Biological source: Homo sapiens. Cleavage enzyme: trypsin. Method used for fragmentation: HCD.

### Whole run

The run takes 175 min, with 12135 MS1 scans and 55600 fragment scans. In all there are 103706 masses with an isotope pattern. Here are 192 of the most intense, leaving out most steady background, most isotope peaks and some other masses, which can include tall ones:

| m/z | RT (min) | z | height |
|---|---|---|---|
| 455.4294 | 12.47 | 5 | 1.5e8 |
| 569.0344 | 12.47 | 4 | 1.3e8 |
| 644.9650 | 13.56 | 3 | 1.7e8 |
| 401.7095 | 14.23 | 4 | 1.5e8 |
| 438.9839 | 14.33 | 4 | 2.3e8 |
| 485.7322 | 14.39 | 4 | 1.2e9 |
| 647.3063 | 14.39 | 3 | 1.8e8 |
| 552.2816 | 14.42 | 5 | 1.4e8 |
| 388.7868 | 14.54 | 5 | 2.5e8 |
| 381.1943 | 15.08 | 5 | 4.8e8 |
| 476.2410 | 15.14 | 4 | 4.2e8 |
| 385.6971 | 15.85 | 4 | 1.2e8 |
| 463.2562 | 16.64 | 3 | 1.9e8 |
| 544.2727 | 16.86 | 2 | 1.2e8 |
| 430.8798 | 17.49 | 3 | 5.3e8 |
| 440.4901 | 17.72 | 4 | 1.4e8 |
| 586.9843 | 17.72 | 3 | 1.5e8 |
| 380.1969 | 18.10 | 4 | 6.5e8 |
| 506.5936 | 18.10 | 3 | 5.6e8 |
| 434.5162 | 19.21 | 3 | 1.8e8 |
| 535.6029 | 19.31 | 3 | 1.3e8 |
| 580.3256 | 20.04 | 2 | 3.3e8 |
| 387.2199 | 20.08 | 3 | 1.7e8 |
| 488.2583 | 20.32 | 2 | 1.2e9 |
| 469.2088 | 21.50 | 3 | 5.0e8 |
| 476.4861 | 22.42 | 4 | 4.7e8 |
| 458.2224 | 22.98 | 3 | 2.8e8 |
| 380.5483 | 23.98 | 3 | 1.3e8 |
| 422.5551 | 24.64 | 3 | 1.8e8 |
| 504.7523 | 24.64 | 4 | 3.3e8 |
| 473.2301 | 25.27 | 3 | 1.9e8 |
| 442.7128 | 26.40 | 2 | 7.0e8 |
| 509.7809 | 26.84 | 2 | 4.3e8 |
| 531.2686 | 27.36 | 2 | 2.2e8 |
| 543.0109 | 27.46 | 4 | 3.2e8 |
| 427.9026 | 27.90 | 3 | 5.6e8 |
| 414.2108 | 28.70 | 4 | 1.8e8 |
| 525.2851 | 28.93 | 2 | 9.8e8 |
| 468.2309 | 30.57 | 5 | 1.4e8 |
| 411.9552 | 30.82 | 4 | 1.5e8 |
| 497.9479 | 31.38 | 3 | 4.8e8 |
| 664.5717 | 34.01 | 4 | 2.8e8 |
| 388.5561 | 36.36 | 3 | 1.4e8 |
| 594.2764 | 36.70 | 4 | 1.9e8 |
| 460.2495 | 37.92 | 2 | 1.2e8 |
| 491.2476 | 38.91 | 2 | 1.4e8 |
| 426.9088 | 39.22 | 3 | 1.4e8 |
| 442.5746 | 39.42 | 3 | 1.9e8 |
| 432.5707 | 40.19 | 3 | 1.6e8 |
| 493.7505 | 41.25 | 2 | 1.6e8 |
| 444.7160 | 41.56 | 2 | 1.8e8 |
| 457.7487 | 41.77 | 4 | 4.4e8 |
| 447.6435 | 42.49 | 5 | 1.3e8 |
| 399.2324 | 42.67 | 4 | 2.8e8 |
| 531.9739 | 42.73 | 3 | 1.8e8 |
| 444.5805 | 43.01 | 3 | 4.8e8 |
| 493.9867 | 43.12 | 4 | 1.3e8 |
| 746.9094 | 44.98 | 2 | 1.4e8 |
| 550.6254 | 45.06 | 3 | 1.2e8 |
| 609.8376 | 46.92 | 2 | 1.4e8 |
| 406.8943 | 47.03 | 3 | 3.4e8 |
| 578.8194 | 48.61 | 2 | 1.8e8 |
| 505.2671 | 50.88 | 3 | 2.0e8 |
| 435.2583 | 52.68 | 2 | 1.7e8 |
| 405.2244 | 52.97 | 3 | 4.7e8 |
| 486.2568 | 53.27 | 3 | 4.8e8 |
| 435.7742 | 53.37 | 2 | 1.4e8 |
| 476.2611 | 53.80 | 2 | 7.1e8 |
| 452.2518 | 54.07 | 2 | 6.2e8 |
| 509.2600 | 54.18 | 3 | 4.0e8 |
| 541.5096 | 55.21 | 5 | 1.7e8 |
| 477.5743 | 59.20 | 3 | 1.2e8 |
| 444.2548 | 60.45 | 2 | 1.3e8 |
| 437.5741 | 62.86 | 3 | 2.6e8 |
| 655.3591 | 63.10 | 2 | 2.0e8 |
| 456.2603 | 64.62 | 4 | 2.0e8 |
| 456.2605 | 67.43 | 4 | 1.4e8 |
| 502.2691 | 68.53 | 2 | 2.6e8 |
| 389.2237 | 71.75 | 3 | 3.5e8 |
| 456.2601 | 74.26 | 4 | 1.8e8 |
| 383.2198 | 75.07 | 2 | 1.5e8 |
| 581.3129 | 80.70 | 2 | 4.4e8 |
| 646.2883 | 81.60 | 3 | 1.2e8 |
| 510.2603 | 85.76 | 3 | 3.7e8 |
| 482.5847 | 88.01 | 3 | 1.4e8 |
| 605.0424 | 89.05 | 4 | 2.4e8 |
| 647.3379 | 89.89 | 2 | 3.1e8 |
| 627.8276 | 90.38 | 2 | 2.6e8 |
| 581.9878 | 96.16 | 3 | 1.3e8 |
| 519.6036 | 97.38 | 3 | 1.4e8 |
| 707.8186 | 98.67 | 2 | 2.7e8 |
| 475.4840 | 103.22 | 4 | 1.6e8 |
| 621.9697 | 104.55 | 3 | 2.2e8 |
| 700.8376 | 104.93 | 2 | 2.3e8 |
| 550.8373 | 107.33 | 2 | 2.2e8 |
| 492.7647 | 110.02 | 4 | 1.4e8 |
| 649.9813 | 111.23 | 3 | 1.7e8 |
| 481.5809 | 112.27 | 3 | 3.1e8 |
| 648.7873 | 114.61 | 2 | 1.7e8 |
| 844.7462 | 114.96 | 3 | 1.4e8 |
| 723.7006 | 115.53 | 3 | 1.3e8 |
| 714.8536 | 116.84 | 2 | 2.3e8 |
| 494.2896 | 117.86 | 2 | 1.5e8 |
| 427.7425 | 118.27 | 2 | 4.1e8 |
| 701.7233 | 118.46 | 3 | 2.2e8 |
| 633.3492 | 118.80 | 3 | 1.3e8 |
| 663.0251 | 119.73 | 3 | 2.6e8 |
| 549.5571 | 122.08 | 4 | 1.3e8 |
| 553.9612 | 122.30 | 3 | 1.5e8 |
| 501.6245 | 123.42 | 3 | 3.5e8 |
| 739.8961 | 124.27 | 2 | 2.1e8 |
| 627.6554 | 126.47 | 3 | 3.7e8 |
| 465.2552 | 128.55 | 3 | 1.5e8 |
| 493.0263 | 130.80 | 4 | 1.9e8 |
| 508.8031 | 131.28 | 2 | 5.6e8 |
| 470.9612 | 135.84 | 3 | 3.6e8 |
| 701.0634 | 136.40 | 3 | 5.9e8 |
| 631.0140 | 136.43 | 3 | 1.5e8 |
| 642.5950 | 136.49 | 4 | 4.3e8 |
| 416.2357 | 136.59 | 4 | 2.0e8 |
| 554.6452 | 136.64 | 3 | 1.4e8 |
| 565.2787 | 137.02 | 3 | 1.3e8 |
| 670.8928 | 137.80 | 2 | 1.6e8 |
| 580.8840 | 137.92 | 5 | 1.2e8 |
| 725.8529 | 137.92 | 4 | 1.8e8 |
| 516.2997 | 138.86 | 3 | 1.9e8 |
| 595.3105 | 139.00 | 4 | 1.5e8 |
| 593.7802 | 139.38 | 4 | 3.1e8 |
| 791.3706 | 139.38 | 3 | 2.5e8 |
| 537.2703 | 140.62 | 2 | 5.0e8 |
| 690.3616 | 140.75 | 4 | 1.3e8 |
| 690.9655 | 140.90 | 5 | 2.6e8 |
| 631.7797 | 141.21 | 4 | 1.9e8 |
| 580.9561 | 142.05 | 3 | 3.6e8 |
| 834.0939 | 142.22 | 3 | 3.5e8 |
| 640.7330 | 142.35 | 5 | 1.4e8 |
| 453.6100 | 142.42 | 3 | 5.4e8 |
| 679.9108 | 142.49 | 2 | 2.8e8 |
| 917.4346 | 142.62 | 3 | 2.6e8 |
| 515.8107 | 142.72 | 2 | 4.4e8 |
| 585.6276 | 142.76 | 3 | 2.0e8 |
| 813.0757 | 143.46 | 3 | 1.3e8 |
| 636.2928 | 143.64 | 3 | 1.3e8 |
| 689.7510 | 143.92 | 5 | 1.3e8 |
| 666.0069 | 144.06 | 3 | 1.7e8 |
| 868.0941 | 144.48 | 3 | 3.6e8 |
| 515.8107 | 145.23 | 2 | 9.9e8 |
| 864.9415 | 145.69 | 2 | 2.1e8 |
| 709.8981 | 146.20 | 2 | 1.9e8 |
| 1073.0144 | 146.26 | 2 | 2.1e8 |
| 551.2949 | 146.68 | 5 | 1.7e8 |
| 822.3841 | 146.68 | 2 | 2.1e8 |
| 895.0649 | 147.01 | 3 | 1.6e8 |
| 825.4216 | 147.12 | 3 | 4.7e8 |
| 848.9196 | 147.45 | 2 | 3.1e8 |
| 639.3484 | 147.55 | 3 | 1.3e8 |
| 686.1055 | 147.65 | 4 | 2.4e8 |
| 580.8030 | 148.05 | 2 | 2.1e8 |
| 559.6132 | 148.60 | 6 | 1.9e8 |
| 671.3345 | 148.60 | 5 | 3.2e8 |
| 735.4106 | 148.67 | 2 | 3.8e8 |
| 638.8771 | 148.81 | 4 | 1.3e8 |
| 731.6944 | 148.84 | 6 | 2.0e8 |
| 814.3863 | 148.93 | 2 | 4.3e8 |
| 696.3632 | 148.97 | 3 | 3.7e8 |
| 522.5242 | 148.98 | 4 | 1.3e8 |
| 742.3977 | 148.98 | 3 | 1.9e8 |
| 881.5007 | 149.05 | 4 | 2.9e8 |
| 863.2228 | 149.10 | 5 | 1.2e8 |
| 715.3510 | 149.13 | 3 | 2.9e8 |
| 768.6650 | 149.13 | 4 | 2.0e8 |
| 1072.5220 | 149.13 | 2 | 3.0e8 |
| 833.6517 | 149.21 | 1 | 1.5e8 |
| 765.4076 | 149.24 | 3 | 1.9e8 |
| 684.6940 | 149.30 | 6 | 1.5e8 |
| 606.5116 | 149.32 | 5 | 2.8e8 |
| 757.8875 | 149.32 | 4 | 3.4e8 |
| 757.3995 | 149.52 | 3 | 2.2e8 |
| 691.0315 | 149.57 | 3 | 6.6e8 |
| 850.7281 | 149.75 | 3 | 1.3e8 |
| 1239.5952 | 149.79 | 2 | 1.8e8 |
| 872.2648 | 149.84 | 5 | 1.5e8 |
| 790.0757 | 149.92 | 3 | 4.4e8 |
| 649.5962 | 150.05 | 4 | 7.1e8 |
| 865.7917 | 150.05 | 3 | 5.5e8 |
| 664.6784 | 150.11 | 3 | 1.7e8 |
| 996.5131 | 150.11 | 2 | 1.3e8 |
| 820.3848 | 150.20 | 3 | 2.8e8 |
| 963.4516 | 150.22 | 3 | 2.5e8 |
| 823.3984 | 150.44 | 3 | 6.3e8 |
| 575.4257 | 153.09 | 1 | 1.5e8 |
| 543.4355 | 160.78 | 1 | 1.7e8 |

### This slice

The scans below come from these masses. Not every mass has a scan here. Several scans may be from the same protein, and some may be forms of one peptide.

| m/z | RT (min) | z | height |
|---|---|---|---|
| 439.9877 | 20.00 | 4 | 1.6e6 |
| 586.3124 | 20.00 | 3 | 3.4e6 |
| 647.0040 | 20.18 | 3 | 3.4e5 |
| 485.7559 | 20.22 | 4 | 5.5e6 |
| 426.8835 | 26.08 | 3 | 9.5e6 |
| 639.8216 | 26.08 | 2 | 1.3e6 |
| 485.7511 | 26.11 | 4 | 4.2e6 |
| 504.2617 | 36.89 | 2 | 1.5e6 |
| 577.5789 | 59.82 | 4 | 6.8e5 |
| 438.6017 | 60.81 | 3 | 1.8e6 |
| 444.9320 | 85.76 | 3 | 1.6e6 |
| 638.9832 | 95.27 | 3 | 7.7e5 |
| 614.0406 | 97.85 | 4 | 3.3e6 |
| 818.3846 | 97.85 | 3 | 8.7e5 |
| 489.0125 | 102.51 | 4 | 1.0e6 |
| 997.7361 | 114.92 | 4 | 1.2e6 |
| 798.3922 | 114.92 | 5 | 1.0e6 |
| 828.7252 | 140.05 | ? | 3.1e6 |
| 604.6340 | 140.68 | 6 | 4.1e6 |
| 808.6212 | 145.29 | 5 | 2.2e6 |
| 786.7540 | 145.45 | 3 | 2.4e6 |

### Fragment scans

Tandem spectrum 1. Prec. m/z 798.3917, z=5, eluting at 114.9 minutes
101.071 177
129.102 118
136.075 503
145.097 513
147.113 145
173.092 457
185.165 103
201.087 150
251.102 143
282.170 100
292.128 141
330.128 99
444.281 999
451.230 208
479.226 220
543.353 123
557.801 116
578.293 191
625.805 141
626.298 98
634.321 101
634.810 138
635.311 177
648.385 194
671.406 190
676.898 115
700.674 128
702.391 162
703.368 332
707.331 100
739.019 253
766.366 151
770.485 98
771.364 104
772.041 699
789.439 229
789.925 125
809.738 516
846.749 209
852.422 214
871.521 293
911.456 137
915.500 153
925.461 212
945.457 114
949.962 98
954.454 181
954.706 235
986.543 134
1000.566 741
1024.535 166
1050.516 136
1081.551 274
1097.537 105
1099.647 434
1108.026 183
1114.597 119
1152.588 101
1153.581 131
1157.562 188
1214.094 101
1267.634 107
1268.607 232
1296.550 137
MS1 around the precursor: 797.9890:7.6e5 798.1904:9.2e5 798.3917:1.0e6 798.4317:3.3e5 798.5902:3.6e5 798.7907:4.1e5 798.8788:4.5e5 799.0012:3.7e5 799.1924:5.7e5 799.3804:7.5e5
Shortlist:
* TATQTGHTLLEDYQIVDNSQRENQEGAANVNVRGEK picked at isotope +2: 90%
Peak annotations:
| m/z | ion |
|---|---|
| 147.113 | y1+ |
| 702.391 | y6+ |
| 915.500 | y8+ |
| 986.543 | y9+ |
| 1114.597 | y11+ |
| 557.801 | y11++ |
| 949.962 | y17++ |
| 1050.516 | y19++ |
| 700.674 | y19+++ |
| 1108.026 | y20++ |
| 739.019 | y20+++ |
| 1157.562 | y21++ |
| 772.041 | y21+++ |
| 1214.094 | y22++ |
| 809.738 | y22+++ |
| 852.422 | y23+++ |
| 173.092 | b2+ |
| 911.456 | b9+ |
| 1024.535 | b10+ |
| 1153.581 | b11+ |
| 1268.607 | b12+ |
| 634.810 | b12++ |
| 129.102 | y1-H2O+ |
| 625.805 | b12-H2O++ |
| 626.298 | b12-NH3++ |
| 707.331 | b13-H2O++ |
| 771.364 | b14-H2O++ |
| 145.097 | a2+ |
| 292.128 | int(YQ) |
| 101.071 | Q immonium |
| 136.075 | Y immonium |
| 635.311 | b12++ 13C |

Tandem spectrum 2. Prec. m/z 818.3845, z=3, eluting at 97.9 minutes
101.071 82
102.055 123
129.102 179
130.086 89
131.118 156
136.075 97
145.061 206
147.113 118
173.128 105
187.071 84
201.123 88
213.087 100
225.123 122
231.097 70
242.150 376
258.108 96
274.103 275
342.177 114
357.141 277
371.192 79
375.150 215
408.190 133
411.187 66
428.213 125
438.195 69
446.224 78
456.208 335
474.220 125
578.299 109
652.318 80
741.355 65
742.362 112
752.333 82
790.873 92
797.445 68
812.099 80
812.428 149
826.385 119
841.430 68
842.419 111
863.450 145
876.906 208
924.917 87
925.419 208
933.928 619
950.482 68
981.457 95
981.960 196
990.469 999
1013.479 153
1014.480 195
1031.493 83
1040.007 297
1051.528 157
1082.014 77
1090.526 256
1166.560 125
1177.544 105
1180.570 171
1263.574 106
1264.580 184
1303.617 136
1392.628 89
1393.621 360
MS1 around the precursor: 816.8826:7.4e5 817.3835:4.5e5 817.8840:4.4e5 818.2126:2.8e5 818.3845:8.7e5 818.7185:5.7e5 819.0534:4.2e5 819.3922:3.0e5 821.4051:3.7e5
Shortlist:
* SGETVINTANYHDTSPYRWGGK: 99%
Peak annotations:
| m/z | ion |
|---|---|
| 147.113 | y1+ |
| 863.450 | y7+ |
| 950.482 | y8+ |
| 1051.528 | y9+ |
| 1166.560 | y10+ |
| 1303.617 | y11+ |
| 652.318 | y11++ |
| 826.385 | y14++ |
| 876.906 | y15++ |
| 933.928 | y16++ |
| 990.469 | y17++ |
| 1040.007 | y18++ |
| 1090.526 | y19++ |
| 145.061 | b2+ |
| 274.103 | b3+ |
| 375.150 | b4+ |
| 474.220 | b5+ |
| 752.333 | b14++ |
| 129.102 | y1-H2O+ |
| 130.086 | y1-NH3+ |
| 924.917 | y16-H2O++ |
| 925.419 | y16-NH3++ |
| 981.457 | y17-H2O++ |
| 981.960 | y17-NH3++ |
| 1031.493 | y18-NH3++ |
| 1082.014 | y19-NH3++ |
| 357.141 | b4-H2O+ |
| 456.208 | b5-H2O+ |
| 446.224 | a5+ |
| 173.128 | int(TV-CO) |
| 187.071 | int(GE) |
| 201.123 | int(TV) |
| 213.087 | int(ET-H2O) |
| 231.097 | int(ET) |
| 102.055 | E immonium |
| 136.075 | Y immonium |
Another precursor seems to contribute: IQESYGDVYGIC[Carbamidomethyl]TK, charge 2, m/z 816.88; its peaks: b2+ 242.150, b3+ 371.192, y3+ 408.190, y5+ 578.299, y6+ 741.355

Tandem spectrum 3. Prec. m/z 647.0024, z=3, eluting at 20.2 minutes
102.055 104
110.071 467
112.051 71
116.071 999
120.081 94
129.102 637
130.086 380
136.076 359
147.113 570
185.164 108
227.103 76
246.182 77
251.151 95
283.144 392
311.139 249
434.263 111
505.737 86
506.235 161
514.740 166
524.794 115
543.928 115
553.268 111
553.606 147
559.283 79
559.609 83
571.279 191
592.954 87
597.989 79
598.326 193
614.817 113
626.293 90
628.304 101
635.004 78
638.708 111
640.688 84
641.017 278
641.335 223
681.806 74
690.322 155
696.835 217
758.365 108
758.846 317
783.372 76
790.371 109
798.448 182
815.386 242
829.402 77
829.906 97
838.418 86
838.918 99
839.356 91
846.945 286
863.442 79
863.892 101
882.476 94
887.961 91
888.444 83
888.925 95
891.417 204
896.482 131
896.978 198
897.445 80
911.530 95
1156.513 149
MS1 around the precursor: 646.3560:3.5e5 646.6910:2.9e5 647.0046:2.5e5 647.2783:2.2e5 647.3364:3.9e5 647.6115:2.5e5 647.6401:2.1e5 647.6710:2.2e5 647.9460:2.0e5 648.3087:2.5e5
Shortlist:
* RDQTTSTTHINHISTVK: 99%
Peak annotations:
| m/z | ion |
|---|---|
| 147.113 | y1+ |
| 246.182 | y2+ |
| 434.263 | y4+ |
| 798.448 | y7+ |
| 911.530 | y8+ |
| 524.794 | y9++ |
| 790.371 | b7+ |
| 891.417 | b8+ |
| 514.740 | b9++ |
| 571.279 | b10++ |
| 628.304 | b11++ |
| 696.835 | b12++ |
| 129.102 | y1-H2O+ |
| 130.086 | y1-NH3+ |
| 505.737 | b9-H2O++ |
| 838.418 | b15-H2O++ |
| 888.444 | b16-NH3++ |
| 641.335 | precursor-NH3+++ |
| 110.071 | H immonium |
| 838.918 | b15-H2O++ 13C |

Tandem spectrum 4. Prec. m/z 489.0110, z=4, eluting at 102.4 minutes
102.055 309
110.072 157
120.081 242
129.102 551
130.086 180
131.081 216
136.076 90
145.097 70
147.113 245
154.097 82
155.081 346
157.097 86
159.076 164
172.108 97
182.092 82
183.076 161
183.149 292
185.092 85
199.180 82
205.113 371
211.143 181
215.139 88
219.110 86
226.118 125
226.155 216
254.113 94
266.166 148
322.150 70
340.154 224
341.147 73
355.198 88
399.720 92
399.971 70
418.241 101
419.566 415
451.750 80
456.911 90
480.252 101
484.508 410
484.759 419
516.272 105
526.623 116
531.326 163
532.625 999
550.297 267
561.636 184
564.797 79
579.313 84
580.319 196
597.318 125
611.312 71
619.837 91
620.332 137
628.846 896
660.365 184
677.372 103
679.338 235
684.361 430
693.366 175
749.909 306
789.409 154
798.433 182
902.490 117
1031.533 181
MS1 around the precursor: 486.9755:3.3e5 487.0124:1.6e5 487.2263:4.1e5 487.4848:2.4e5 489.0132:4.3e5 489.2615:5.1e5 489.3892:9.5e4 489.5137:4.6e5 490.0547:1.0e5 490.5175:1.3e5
Shortlist:
* QAASPLEPKELEELRDK: 99%
Peak annotations:
| m/z | ion |
|---|---|
| 147.113 | y1+ |
| 418.241 | y3+ |
| 531.326 | y4+ |
| 266.166 | y4++ |
| 660.365 | y5+ |
| 789.409 | y6+ |
| 902.490 | y7+ |
| 451.750 | y7++ |
| 1031.533 | y8+ |
| 516.272 | y8++ |
| 580.319 | y9++ |
| 628.846 | y10++ |
| 419.566 | y10+++ |
| 693.366 | y11++ |
| 749.909 | y12++ |
| 798.433 | y13++ |
| 532.625 | y13+++ |
| 561.636 | y14+++ |
| 129.102 | y1-H2O+ |
| 130.086 | y1-NH3+ |
| 619.837 | y10-H2O++ |
| 620.332 | y10-NH3++ |
| 684.361 | y11-H2O++ |
| 182.092 | b2-H2O+ |
| 183.076 | b2-NH3+ |
| 254.113 | b3-NH3+ |
| 341.147 | b4-NH3+ |
| 550.297 | b6-H2O+ |
| 679.338 | b7-H2O+ |
| 172.108 | a2+ |
| 484.508 | precursor-H2O++++ |
| 484.759 | precursor-NH3++++ |
| 131.081 | int(AS-CO) |
| 157.097 | int(SP-CO) |
| 159.076 | int(AS) |
| 183.149 | int(PL-CO) |
| 185.092 | int(SP) |
| 211.143 | int(PL) |
| 226.155 | int(PK) |
| 355.198 | int(EPK) |
| 102.055 | E immonium |

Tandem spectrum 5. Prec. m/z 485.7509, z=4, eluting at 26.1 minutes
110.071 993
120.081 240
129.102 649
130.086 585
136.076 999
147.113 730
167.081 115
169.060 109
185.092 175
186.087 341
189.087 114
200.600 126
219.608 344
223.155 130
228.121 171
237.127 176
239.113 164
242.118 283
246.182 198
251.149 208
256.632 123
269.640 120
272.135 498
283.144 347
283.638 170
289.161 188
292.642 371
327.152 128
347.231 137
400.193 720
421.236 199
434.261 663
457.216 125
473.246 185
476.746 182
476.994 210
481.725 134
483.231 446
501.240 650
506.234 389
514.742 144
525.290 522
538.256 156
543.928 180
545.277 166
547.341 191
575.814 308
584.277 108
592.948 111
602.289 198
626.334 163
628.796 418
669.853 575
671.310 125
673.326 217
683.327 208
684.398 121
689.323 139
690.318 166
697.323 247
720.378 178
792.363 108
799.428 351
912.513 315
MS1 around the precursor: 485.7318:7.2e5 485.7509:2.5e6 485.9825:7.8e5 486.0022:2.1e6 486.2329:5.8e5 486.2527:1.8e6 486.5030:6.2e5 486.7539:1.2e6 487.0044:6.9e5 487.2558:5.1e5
Relative to scan 3, this peptide measures about 0.99 Da heavier. Recurring here: scan 3's b9++, y1+, y2+ and y4+. Moved by the same mass, divided by the ion's charge: scan 3's b11++ to 628.796, b12++ to 697.323, y7+ to 799.428, y8+ to 912.513, y9++ to 525.290.
Shortlist:
* RDQTTSTTHIN[Deamidated]HISTVK: 99%
Peak annotations:
| m/z | ion |
|---|---|
| 147.113 | y1+ |
| 246.182 | y2+ |
| 347.231 | y3+ |
| 434.261 | y4+ |
| 547.341 | y5+ |
| 684.398 | y6+ |
| 799.428 | y7+ |
| 912.513 | y8+ |
| 525.290 | y9++ |
| 575.814 | y10++ |
| 626.334 | y11++ |
| 669.853 | y12++ |
| 720.378 | y13++ |
| 272.135 | b2+ |
| 400.193 | b3+ |
| 200.600 | b3++ |
| 501.240 | b4+ |
| 602.289 | b5+ |
| 689.323 | b6+ |
| 514.742 | b9++ |
| 628.796 | b11++ |
| 697.323 | b12++ |
| 129.102 | y1-H2O+ |
| 130.086 | y1-NH3+ |
| 483.231 | b4-H2O+ |
| 242.118 | b4-H2O++ |
| 584.277 | b5-H2O+ |
| 292.642 | b5-H2O++ |
| 671.310 | b6-H2O+ |
| 506.234 | b9-NH3++ |
| 473.246 | a4+ |
| 189.087 | int(TS) |
| 223.155 | int(HI-CO) |
| 239.113 | int(TH) |
| 251.149 | int(HI) |
| 110.071 | H immonium |

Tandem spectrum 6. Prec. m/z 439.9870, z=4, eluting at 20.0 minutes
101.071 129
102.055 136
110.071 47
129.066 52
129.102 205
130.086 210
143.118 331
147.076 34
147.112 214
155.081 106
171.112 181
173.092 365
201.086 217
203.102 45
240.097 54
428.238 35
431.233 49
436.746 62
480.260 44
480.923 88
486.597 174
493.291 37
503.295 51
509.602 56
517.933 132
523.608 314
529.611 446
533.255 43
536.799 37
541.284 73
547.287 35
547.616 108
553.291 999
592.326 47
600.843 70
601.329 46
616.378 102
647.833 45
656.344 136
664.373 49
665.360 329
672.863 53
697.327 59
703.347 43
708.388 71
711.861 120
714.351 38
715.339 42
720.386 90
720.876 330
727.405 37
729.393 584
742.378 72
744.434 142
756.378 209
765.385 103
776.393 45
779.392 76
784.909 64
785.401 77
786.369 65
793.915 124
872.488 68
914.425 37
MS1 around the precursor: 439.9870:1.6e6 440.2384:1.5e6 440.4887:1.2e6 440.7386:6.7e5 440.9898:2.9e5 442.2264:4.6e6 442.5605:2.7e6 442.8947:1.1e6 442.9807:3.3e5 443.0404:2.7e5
Shortlist:
* VAEQERTAQQLRAEK: 99%
Peak annotations:
| m/z | ion |
|---|---|
| 147.112 | y1+ |
| 503.295 | y4+ |
| 616.378 | y5+ |
| 744.434 | y6+ |
| 872.488 | y7+ |
| 436.746 | y7++ |
| 600.843 | y10++ |
| 665.360 | y11++ |
| 729.393 | y12++ |
| 486.597 | y12+++ |
| 793.915 | y13++ |
| 529.611 | y13+++ |
| 553.291 | y14+++ |
| 171.112 | b2+ |
| 129.102 | y1-H2O+ |
| 130.086 | y1-NH3+ |
| 727.405 | y6-NH3+ |
| 428.238 | y7-NH3++ |
| 592.326 | y10-NH3++ |
| 720.386 | y12-H2O++ |
| 720.876 | y12-NH3++ |
| 784.909 | y13-H2O++ |
| 785.401 | y13-NH3++ |
| 143.118 | a2+ |
| 155.081 | int(TA-H2O) |
| 173.092 | int(TA) |
| 201.086 | int(AE) |
| 101.071 | Q immonium |
| 102.055 | E immonium |

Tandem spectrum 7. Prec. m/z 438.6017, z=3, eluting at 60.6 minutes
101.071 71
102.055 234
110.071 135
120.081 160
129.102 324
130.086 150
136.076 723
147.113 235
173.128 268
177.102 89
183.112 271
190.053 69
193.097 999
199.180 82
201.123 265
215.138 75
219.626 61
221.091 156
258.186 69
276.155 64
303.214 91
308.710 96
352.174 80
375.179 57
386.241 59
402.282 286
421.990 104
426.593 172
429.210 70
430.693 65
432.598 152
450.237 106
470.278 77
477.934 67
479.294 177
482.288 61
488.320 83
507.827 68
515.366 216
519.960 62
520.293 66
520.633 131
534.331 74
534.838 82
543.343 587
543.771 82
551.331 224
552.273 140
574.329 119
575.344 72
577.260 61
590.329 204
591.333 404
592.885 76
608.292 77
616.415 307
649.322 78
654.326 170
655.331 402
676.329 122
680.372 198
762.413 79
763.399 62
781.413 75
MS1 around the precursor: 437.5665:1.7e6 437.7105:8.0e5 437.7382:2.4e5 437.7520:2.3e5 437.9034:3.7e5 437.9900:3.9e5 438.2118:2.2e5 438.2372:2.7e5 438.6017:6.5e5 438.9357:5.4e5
Shortlist:
* EVARLETLVRK: 99%
Peak annotations:
| m/z | ion |
|---|---|
| 147.113 | y1+ |
| 303.214 | y2+ |
| 402.282 | y3+ |
| 515.366 | y4+ |
| 258.186 | y4++ |
| 616.415 | y5+ |
| 308.710 | y5++ |
| 507.827 | y8++ |
| 543.343 | y9++ |
| 129.102 | y1-H2O+ |
| 130.086 | y1-NH3+ |
| 219.626 | b4-H2O++ |
| 551.331 | b5-H2O+ |
| 680.372 | b6-H2O+ |
| 781.413 | b7-H2O+ |
| 575.344 | b10-H2O++ |
| 102.055 | a1+ |
| 201.123 | a2+ |
| 432.598 | precursor-H2O+++ |

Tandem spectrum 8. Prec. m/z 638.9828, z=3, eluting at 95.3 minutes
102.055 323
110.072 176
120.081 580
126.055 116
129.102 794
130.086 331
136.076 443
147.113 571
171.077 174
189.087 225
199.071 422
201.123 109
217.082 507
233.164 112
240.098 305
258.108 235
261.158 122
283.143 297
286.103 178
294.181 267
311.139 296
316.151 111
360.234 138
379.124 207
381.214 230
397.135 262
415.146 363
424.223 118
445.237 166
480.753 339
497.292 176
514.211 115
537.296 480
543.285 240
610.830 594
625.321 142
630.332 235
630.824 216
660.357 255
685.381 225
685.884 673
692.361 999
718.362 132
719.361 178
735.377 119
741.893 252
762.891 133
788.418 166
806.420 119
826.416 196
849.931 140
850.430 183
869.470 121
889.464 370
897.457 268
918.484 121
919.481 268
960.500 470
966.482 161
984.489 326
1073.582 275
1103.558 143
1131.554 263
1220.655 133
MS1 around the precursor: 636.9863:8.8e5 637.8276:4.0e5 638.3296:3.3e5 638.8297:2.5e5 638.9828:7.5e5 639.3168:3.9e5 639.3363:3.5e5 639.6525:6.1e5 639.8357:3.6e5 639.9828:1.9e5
Shortlist:
* ESSEVYFLATQYHGRK: 99%
Peak annotations:
| m/z | ion |
|---|---|
| 147.113 | y1+ |
| 360.234 | y3+ |
| 497.292 | y4+ |
| 660.357 | y5+ |
| 788.418 | y6+ |
| 889.464 | y7+ |
| 445.237 | y7++ |
| 960.500 | y8+ |
| 480.753 | y8++ |
| 1073.582 | y9+ |
| 537.296 | y9++ |
| 1220.655 | y10+ |
| 610.830 | y10++ |
| 692.361 | y11++ |
| 741.893 | y12++ |
| 806.420 | y13++ |
| 849.931 | y14++ |
| 217.082 | b2+ |
| 129.102 | y1-H2O+ |
| 130.086 | y1-NH3+ |
| 199.071 | b2-H2O+ |
| 286.103 | b3-H2O+ |
| 415.146 | b4-H2O+ |
| 514.211 | b5-H2O+ |
| 102.055 | a1+ |
| 189.087 | a2+ |
| 233.164 | int(FL-CO) |
| 261.158 | int(FL) |
| 283.143 | int(YF-CO) |
| 311.139 | int(YF) |
| 316.151 | int(SEV) |
| 424.223 | int(YFL) |
| 110.072 | H immonium |
| 120.081 | F immonium |
| 136.076 | Y immonium |
| 850.430 | y14++ 13C |
Another precursor seems to contribute: REGVTPWASFK, charge 2, m/z 639.34; its peaks: y2+ 294.181, y3+ 381.214, b5+ 543.285, y6+ 735.377, b7+ 826.416, b8+ 897.457, b9+ 984.489, b10+ 1131.554

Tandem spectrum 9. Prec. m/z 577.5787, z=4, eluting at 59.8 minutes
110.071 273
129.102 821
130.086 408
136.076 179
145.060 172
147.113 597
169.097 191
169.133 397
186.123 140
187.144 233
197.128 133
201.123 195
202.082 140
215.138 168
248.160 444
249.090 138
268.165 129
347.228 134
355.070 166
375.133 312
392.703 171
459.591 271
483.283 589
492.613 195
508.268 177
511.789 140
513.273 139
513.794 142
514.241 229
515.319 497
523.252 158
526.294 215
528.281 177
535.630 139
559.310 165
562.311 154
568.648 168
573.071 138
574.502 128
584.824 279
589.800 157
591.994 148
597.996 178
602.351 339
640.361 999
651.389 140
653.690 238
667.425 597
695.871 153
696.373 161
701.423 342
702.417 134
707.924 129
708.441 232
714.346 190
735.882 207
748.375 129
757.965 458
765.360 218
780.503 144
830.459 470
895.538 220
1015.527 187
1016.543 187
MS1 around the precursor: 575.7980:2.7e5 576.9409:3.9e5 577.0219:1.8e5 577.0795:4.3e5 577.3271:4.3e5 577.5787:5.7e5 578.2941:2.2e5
Shortlist:
* LRERIQPEEKPVEVSPAVTK picked at isotope +2: 99%
Peak annotations:
| m/z | ion |
|---|---|
| 147.113 | y1+ |
| 248.160 | y2+ |
| 347.228 | y3+ |
| 515.319 | y5+ |
| 602.351 | y6+ |
| 701.423 | y7+ |
| 830.459 | y8+ |
| 513.794 | y10++ |
| 511.789 | b8++ |
| 640.361 | b10++ |
| 459.591 | b11+++ |
| 492.613 | b12+++ |
| 535.630 | b13+++ |
| 568.648 | b14+++ |
| 653.690 | b17+++ |
| 129.102 | y1-H2O+ |
| 130.086 | y1-NH3+ |
| 201.123 | y4-NH3++ |
| 651.389 | b5-NH3+ |
| 268.165 | int(PAV) |

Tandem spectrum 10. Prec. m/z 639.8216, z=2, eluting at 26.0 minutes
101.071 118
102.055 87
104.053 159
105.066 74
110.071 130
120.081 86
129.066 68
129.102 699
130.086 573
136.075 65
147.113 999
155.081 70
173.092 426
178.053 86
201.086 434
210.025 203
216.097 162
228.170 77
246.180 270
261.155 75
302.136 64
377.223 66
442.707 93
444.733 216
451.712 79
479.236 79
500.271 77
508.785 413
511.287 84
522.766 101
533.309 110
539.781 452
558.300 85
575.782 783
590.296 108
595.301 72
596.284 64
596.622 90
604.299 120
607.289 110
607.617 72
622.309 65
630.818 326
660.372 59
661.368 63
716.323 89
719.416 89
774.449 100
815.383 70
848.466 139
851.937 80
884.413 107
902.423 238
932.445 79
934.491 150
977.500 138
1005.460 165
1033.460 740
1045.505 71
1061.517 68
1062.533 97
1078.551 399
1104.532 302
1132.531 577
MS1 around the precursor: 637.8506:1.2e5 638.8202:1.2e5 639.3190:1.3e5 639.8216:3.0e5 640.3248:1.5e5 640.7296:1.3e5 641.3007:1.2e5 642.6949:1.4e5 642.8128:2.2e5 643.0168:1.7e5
Shortlist:
* AETEERVSMVK: 99%
Peak annotations:
| m/z | ion |
|---|---|
| 147.113 | y1+ |
| 246.180 | y2+ |
| 377.223 | y3+ |
| 719.416 | y6+ |
| 848.466 | y7+ |
| 977.500 | y8+ |
| 1078.551 | y9+ |
| 539.781 | y9++ |
| 604.299 | y10++ |
| 201.086 | b2+ |
| 302.136 | b3+ |
| 716.323 | b6+ |
| 815.383 | b7+ |
| 902.423 | b8+ |
| 451.712 | b8++ |
| 1033.460 | b9+ |
| 1132.531 | b10+ |
| 129.102 | y1-H2O+ |
| 130.086 | y1-NH3+ |
| 228.170 | y2-H2O+ |
| 1061.517 | y9-NH3+ |
| 595.301 | y10-H2O++ |
| 884.413 | b8-H2O+ |
| 442.707 | b8-H2O++ |
| 173.092 | a2+ |
| 1005.460 | a9+ |
| 1104.532 | a10+ |
| 630.818 | precursor-H2O++ |
| 102.055 | E immonium |
| 104.053 | M immonium |

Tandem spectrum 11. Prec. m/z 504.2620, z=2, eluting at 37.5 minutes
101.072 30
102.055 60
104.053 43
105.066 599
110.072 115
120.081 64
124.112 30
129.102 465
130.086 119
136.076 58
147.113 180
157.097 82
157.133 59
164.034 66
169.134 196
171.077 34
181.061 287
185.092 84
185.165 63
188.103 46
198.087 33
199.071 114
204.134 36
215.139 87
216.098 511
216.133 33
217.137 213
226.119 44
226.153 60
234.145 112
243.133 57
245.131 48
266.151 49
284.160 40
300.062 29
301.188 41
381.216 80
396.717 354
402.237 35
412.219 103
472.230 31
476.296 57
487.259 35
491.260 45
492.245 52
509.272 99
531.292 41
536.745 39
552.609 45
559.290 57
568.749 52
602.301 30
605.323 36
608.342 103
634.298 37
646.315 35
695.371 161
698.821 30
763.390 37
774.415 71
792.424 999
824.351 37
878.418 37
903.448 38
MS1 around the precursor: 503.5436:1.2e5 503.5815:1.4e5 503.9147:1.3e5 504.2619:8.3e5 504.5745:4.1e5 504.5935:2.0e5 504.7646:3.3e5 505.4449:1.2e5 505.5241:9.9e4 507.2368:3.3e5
Shortlist:
* SQPSVQFSK: 99%
Peak annotations:
| m/z | ion |
|---|---|
| 147.113 | y1+ |
| 234.145 | y2+ |
| 381.216 | y3+ |
| 509.272 | y4+ |
| 608.342 | y5+ |
| 695.371 | y6+ |
| 792.424 | y7+ |
| 396.717 | y7++ |
| 216.098 | b2+ |
| 129.102 | y1-H2O+ |
| 130.086 | y1-NH3+ |
| 216.133 | y2-H2O+ |
| 491.260 | y4-H2O+ |
| 492.245 | y4-NH3+ |
| 774.415 | y7-H2O+ |
| 198.087 | b2-H2O+ |
| 199.071 | b2-NH3+ |
| 188.103 | a2+ |
| 157.097 | int(PS-CO) |
| 185.092 | int(PS) |
| 226.119 | int(QP) |
| 266.151 | int(PSV-H2O) |
| 284.160 | int(PSV) |
| 412.219 | int(QPSV) |
| 559.290 | int(PSVQF) |
| 101.072 | Q immonium |
| 120.081 | F immonium |

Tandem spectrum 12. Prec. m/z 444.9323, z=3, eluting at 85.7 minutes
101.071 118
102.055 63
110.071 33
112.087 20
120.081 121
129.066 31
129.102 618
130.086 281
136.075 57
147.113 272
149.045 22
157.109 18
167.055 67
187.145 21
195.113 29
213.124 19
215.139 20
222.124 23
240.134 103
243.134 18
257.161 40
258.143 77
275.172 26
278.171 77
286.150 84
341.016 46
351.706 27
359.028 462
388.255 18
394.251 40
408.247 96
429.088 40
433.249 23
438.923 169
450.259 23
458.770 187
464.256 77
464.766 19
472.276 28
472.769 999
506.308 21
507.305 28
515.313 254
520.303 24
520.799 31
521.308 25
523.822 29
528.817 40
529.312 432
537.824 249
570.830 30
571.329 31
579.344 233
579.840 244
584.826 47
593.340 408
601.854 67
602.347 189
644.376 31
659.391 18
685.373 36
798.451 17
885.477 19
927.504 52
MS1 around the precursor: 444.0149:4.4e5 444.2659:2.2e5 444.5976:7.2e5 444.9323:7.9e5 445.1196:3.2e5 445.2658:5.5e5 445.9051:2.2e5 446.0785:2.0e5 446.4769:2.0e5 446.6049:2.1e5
Shortlist:
* REIRFLELQK picked at isotope +1: 99%
Peak annotations:
| m/z | ion |
|---|---|
| 147.113 | y1+ |
| 275.172 | y2+ |
| 388.255 | y3+ |
| 523.822 | y8++ |
| 286.150 | b2+ |
| 278.171 | b4++ |
| 351.706 | b5++ |
| 408.247 | b6++ |
| 472.769 | b7++ |
| 529.312 | b8++ |
| 593.340 | b9++ |
| 129.102 | y1-H2O+ |
| 130.086 | y1-NH3+ |
| 257.161 | y2-H2O+ |
| 258.143 | y2-NH3+ |
| 458.770 | y7-NH3++ |
| 515.313 | y8-NH3++ |
| 685.373 | b5-NH3+ |
| 927.504 | b7-NH3+ |
| 464.256 | b7-NH3++ |
| 520.303 | b8-H2O++ |
| 520.799 | b8-NH3++ |
| 584.826 | b9-NH3++ |
| 438.923 | precursor-NH3+++ |
| 215.139 | int(EI-CO) |
| 243.134 | int(EI) |
| 101.071 | Q immonium |
| 102.055 | E immonium |
| 112.087 | R-NH3 immonium |
| 120.081 | F immonium |

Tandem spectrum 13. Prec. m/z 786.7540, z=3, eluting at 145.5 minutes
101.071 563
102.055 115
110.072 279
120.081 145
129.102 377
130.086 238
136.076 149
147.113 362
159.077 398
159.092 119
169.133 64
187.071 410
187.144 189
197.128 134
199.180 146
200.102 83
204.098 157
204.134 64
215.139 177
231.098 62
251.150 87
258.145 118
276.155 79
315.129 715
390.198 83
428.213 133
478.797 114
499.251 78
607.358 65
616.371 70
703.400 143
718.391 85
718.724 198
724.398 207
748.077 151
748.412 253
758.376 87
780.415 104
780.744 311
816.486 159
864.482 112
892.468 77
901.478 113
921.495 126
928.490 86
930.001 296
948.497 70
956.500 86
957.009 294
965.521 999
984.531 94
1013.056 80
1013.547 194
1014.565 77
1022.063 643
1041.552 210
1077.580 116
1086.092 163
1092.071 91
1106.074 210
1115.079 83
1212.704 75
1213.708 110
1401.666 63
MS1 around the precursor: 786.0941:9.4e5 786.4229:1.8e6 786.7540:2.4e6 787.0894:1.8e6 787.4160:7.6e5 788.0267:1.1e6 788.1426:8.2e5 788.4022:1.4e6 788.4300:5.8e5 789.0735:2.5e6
Shortlist:
* DAQIAMMQQRIDRLALLNEK picked at isotope +1: 99%
Peak annotations:
| m/z | ion |
|---|---|
| 147.113 | y1+ |
| 276.155 | y2+ |
| 390.198 | y3+ |
| 616.371 | y5+ |
| 478.797 | y8++ |
| 864.482 | y14++ |
| 930.001 | y15++ |
| 965.521 | y16++ |
| 1022.063 | y17++ |
| 1086.092 | y18++ |
| 724.398 | y18+++ |
| 748.077 | y19+++ |
| 187.071 | b2+ |
| 315.129 | b3+ |
| 428.213 | b4+ |
| 499.251 | b5+ |
| 1401.666 | b12+ |
| 984.531 | b17++ |
| 1041.552 | b18++ |
| 1106.074 | b19++ |
| 129.102 | y1-H2O+ |
| 130.086 | y1-NH3+ |
| 258.145 | y2-H2O+ |
| 921.495 | y15-NH3++ |
| 957.009 | y16-NH3++ |
| 1013.056 | y17-H2O++ |
| 1013.547 | y17-NH3++ |
| 1077.580 | y18-NH3++ |
| 159.077 | a2+ |
| 780.415 | precursor-H2O+++ |
| 780.744 | precursor-NH3+++ |
| 200.102 | int(AQ) |
| 101.071 | Q immonium |
| 102.055 | E immonium |
| 748.412 | y19+++ 13C |

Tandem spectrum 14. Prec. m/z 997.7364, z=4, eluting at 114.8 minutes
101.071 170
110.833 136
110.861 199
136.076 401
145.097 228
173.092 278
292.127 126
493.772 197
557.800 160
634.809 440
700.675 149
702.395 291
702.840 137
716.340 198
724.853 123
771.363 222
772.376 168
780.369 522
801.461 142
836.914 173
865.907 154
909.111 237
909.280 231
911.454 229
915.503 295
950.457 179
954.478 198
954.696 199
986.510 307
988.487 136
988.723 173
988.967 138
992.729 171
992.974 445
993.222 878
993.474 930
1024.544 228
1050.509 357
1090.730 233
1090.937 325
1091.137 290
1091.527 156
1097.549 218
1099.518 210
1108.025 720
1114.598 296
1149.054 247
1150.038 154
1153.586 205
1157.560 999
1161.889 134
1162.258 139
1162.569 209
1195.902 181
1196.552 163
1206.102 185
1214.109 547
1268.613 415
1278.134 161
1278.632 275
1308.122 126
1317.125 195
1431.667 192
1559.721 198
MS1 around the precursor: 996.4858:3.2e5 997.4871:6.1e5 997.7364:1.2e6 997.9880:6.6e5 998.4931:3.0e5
Shortlist:
* TATQTGHTLLEDYQIVDNSQRENQEGAANVNVRGEK picked at isotope +2: 99%
Peak annotations:
| m/z | ion |
|---|---|
| 702.395 | y6+ |
| 801.461 | y7+ |
| 915.503 | y8+ |
| 493.772 | y9++ |
| 1114.598 | y11+ |
| 557.800 | y11++ |
| 1050.509 | y19++ |
| 700.675 | y19+++ |
| 1108.025 | y20++ |
| 1157.560 | y21++ |
| 1214.109 | y22++ |
| 1278.134 | y23++ |
| 1161.889 | y31+++ |
| 173.092 | b2+ |
| 911.454 | b9+ |
| 1024.544 | b10+ |
| 1153.586 | b11+ |
| 1268.613 | b12+ |
| 634.809 | b12++ |
| 1431.667 | b13+ |
| 716.340 | b13++ |
| 1559.721 | b14+ |
| 780.369 | b14++ |
| 836.914 | b15++ |
| 1308.122 | b23++ |
| 1149.054 | y21-NH3++ |
| 771.363 | b14-H2O++ |
| 1099.518 | b20-H2O++ |
| 145.097 | a2+ |
| 992.729 | precursor-H2O++++ |
| 992.974 | precursor-NH3++++ |
| 292.127 | int(YQ) |
| 101.071 | Q immonium |
| 136.076 | Y immonium |
| 993.222 | precursor-NH3++++ 13C |
| 993.474 | precursor-NH3++++ 13C2 |
| 1278.632 | y23++ 13C |

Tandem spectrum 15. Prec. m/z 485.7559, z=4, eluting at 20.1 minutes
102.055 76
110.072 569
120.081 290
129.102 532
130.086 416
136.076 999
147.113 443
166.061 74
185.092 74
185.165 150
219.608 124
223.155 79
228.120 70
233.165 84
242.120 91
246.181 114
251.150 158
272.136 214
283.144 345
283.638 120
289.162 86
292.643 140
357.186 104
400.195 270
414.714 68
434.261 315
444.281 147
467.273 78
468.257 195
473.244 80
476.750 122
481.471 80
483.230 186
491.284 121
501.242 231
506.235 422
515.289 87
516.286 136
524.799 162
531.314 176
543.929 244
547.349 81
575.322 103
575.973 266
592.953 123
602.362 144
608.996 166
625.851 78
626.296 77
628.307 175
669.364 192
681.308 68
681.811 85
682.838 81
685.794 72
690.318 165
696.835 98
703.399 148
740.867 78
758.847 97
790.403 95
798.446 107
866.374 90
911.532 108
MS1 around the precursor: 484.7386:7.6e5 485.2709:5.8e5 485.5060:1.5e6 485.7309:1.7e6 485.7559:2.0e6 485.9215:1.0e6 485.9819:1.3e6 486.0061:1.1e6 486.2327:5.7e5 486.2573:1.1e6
Shortlist:
* RDQTTSTTHINHISTVK picked at isotope +1: 99%
Peak annotations:
| m/z | ion |
|---|---|
| 147.113 | y1+ |
| 246.181 | y2+ |
| 434.261 | y4+ |
| 547.349 | y5+ |
| 798.446 | y7+ |
| 911.532 | y8+ |
| 524.799 | y9++ |
| 575.322 | y10++ |
| 625.851 | y11++ |
| 669.364 | y12++ |
| 272.136 | b2+ |
| 400.195 | b3+ |
| 501.242 | b4+ |
| 628.307 | b11++ |
| 696.835 | b12++ |
| 129.102 | y1-H2O+ |
| 130.086 | y1-NH3+ |
| 516.286 | y9-NH3++ |
| 483.230 | b4-H2O+ |
| 242.120 | b4-H2O++ |
| 292.643 | b5-H2O++ |
| 473.244 | a4+ |
| 223.155 | int(HI-CO) |
| 251.150 | int(HI) |
| 110.072 | H immonium |

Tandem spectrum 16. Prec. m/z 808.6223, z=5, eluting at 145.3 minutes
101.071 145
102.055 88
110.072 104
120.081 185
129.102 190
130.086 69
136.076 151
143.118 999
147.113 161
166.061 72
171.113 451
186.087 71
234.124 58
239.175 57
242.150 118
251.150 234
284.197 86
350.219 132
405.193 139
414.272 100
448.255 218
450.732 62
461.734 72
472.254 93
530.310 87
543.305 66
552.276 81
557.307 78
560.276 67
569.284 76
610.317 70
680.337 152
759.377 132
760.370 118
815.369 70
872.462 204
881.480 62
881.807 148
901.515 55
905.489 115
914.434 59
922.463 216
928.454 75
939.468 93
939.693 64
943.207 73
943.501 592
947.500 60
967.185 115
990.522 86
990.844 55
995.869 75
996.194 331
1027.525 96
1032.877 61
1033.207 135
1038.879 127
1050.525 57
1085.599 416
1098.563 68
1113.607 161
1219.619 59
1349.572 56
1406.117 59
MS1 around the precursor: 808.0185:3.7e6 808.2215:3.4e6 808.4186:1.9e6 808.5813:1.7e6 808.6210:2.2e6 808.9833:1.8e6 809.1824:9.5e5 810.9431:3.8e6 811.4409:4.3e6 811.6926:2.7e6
Shortlist:
* VAGIESHSELQISRQQNELAELHANLARALQQVQ[Deamidated]EK: 40%
* VAGIESHSELQISRQQNELAELHANLARALQ[Deamidated]QVQEK: 5%
* VAGIESHSELQISRQQNELAELHANLARALQQ[Deamidated]VQEK: 5%
Too few site-determining ions to place the modification firmly.
Peak annotations under the best match:
| m/z | ion |
|---|---|
| 147.113 | y1+ |
| 405.193 | y3+ |
| 760.370 | y6+ |
| 171.113 | b2+ |
| 939.468 | b17++ |
| 129.102 | y1-H2O+ |
| 130.086 | y1-NH3+ |
| 143.118 | a2+ |
| 242.150 | int(AGI) |
| 101.071 | Q immonium |
| 102.055 | E immonium |
| 110.072 | H immonium |

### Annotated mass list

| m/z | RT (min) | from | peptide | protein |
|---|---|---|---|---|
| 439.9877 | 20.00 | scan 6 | VAEQERTAQQLRAEK | NUMA1 |
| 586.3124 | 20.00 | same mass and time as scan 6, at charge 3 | VAEQERTAQQLRAEK | NUMA1 |
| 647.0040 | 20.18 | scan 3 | RDQTTSTTHINHISTVK | FAM171B |
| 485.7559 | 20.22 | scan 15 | RDQTTSTTHINHISTVK picked at isotope +1 | FAM171B |
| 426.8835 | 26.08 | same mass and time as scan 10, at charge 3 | AETEERVSMVK | FAM171B |
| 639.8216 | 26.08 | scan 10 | AETEERVSMVK | FAM171B |
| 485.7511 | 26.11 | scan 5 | RDQTTSTTHIN[Deamidated]HISTVK | FAM171B |
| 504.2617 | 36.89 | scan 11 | SQPSVQFSK | FAM171B |
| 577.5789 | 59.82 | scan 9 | LRERIQPEEKPVEVSPAVTK picked at isotope +2 | SPART |
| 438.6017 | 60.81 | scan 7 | EVARLETLVRK | NUMA1 |
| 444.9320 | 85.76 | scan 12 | REIRFLELQK picked at isotope +1 | NUMA1 |
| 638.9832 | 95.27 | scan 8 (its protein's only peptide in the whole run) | ESSEVYFLATQYHGRK | MRM2 (rests on one peptide) |
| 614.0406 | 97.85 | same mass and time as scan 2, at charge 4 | SGETVINTANYHDTSPYRWGGK | ADGRL1 |
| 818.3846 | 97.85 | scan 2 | SGETVINTANYHDTSPYRWGGK | ADGRL1 |
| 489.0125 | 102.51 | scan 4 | QAASPLEPKELEELRDK | NUMA1 |
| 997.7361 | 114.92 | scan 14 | TATQTGHTLLEDYQIVDNSQRENQEGAANVNVRGEK picked at isotope +2 | SPART |
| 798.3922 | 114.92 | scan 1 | TATQTGHTLLEDYQIVDNSQRENQEGAANVNVRGEK picked at isotope +2 | SPART |
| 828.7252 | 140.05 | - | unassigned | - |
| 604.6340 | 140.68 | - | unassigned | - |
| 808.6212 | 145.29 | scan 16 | VAGIESHSELQISRQQNELAELHANLARALQQVQ[Deamidated]EK (only a guess) | NUMA1, if the peptide is right |
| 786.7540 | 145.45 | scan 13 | DAQIAMMQQRIDRLALLNEK picked at isotope +1 | NUMA1 |

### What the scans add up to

- Scans 1, 9 and 14: 2 peptides of Spartin (SPART, Q8N0X7). These scans cover residues 456-475 and 616-651 of its 666 residues.
- Scans 3, 5, 10, 11 and 15: 3 peptides of Protein FAM171B (FAM171B, Q6P995). These scans cover residues 192-200, 400-416 and 445-455 of its 826 residues.
- Scans 4, 6, 7, 12 and 13: 5 peptides of Nuclear mitotic apparatus protein 1 (NUMA1, Q14980). These scans cover residues 177-186, 248-284, 915-925 and 1416-1430 of its 2115 residues. Scan 16 may belong here too.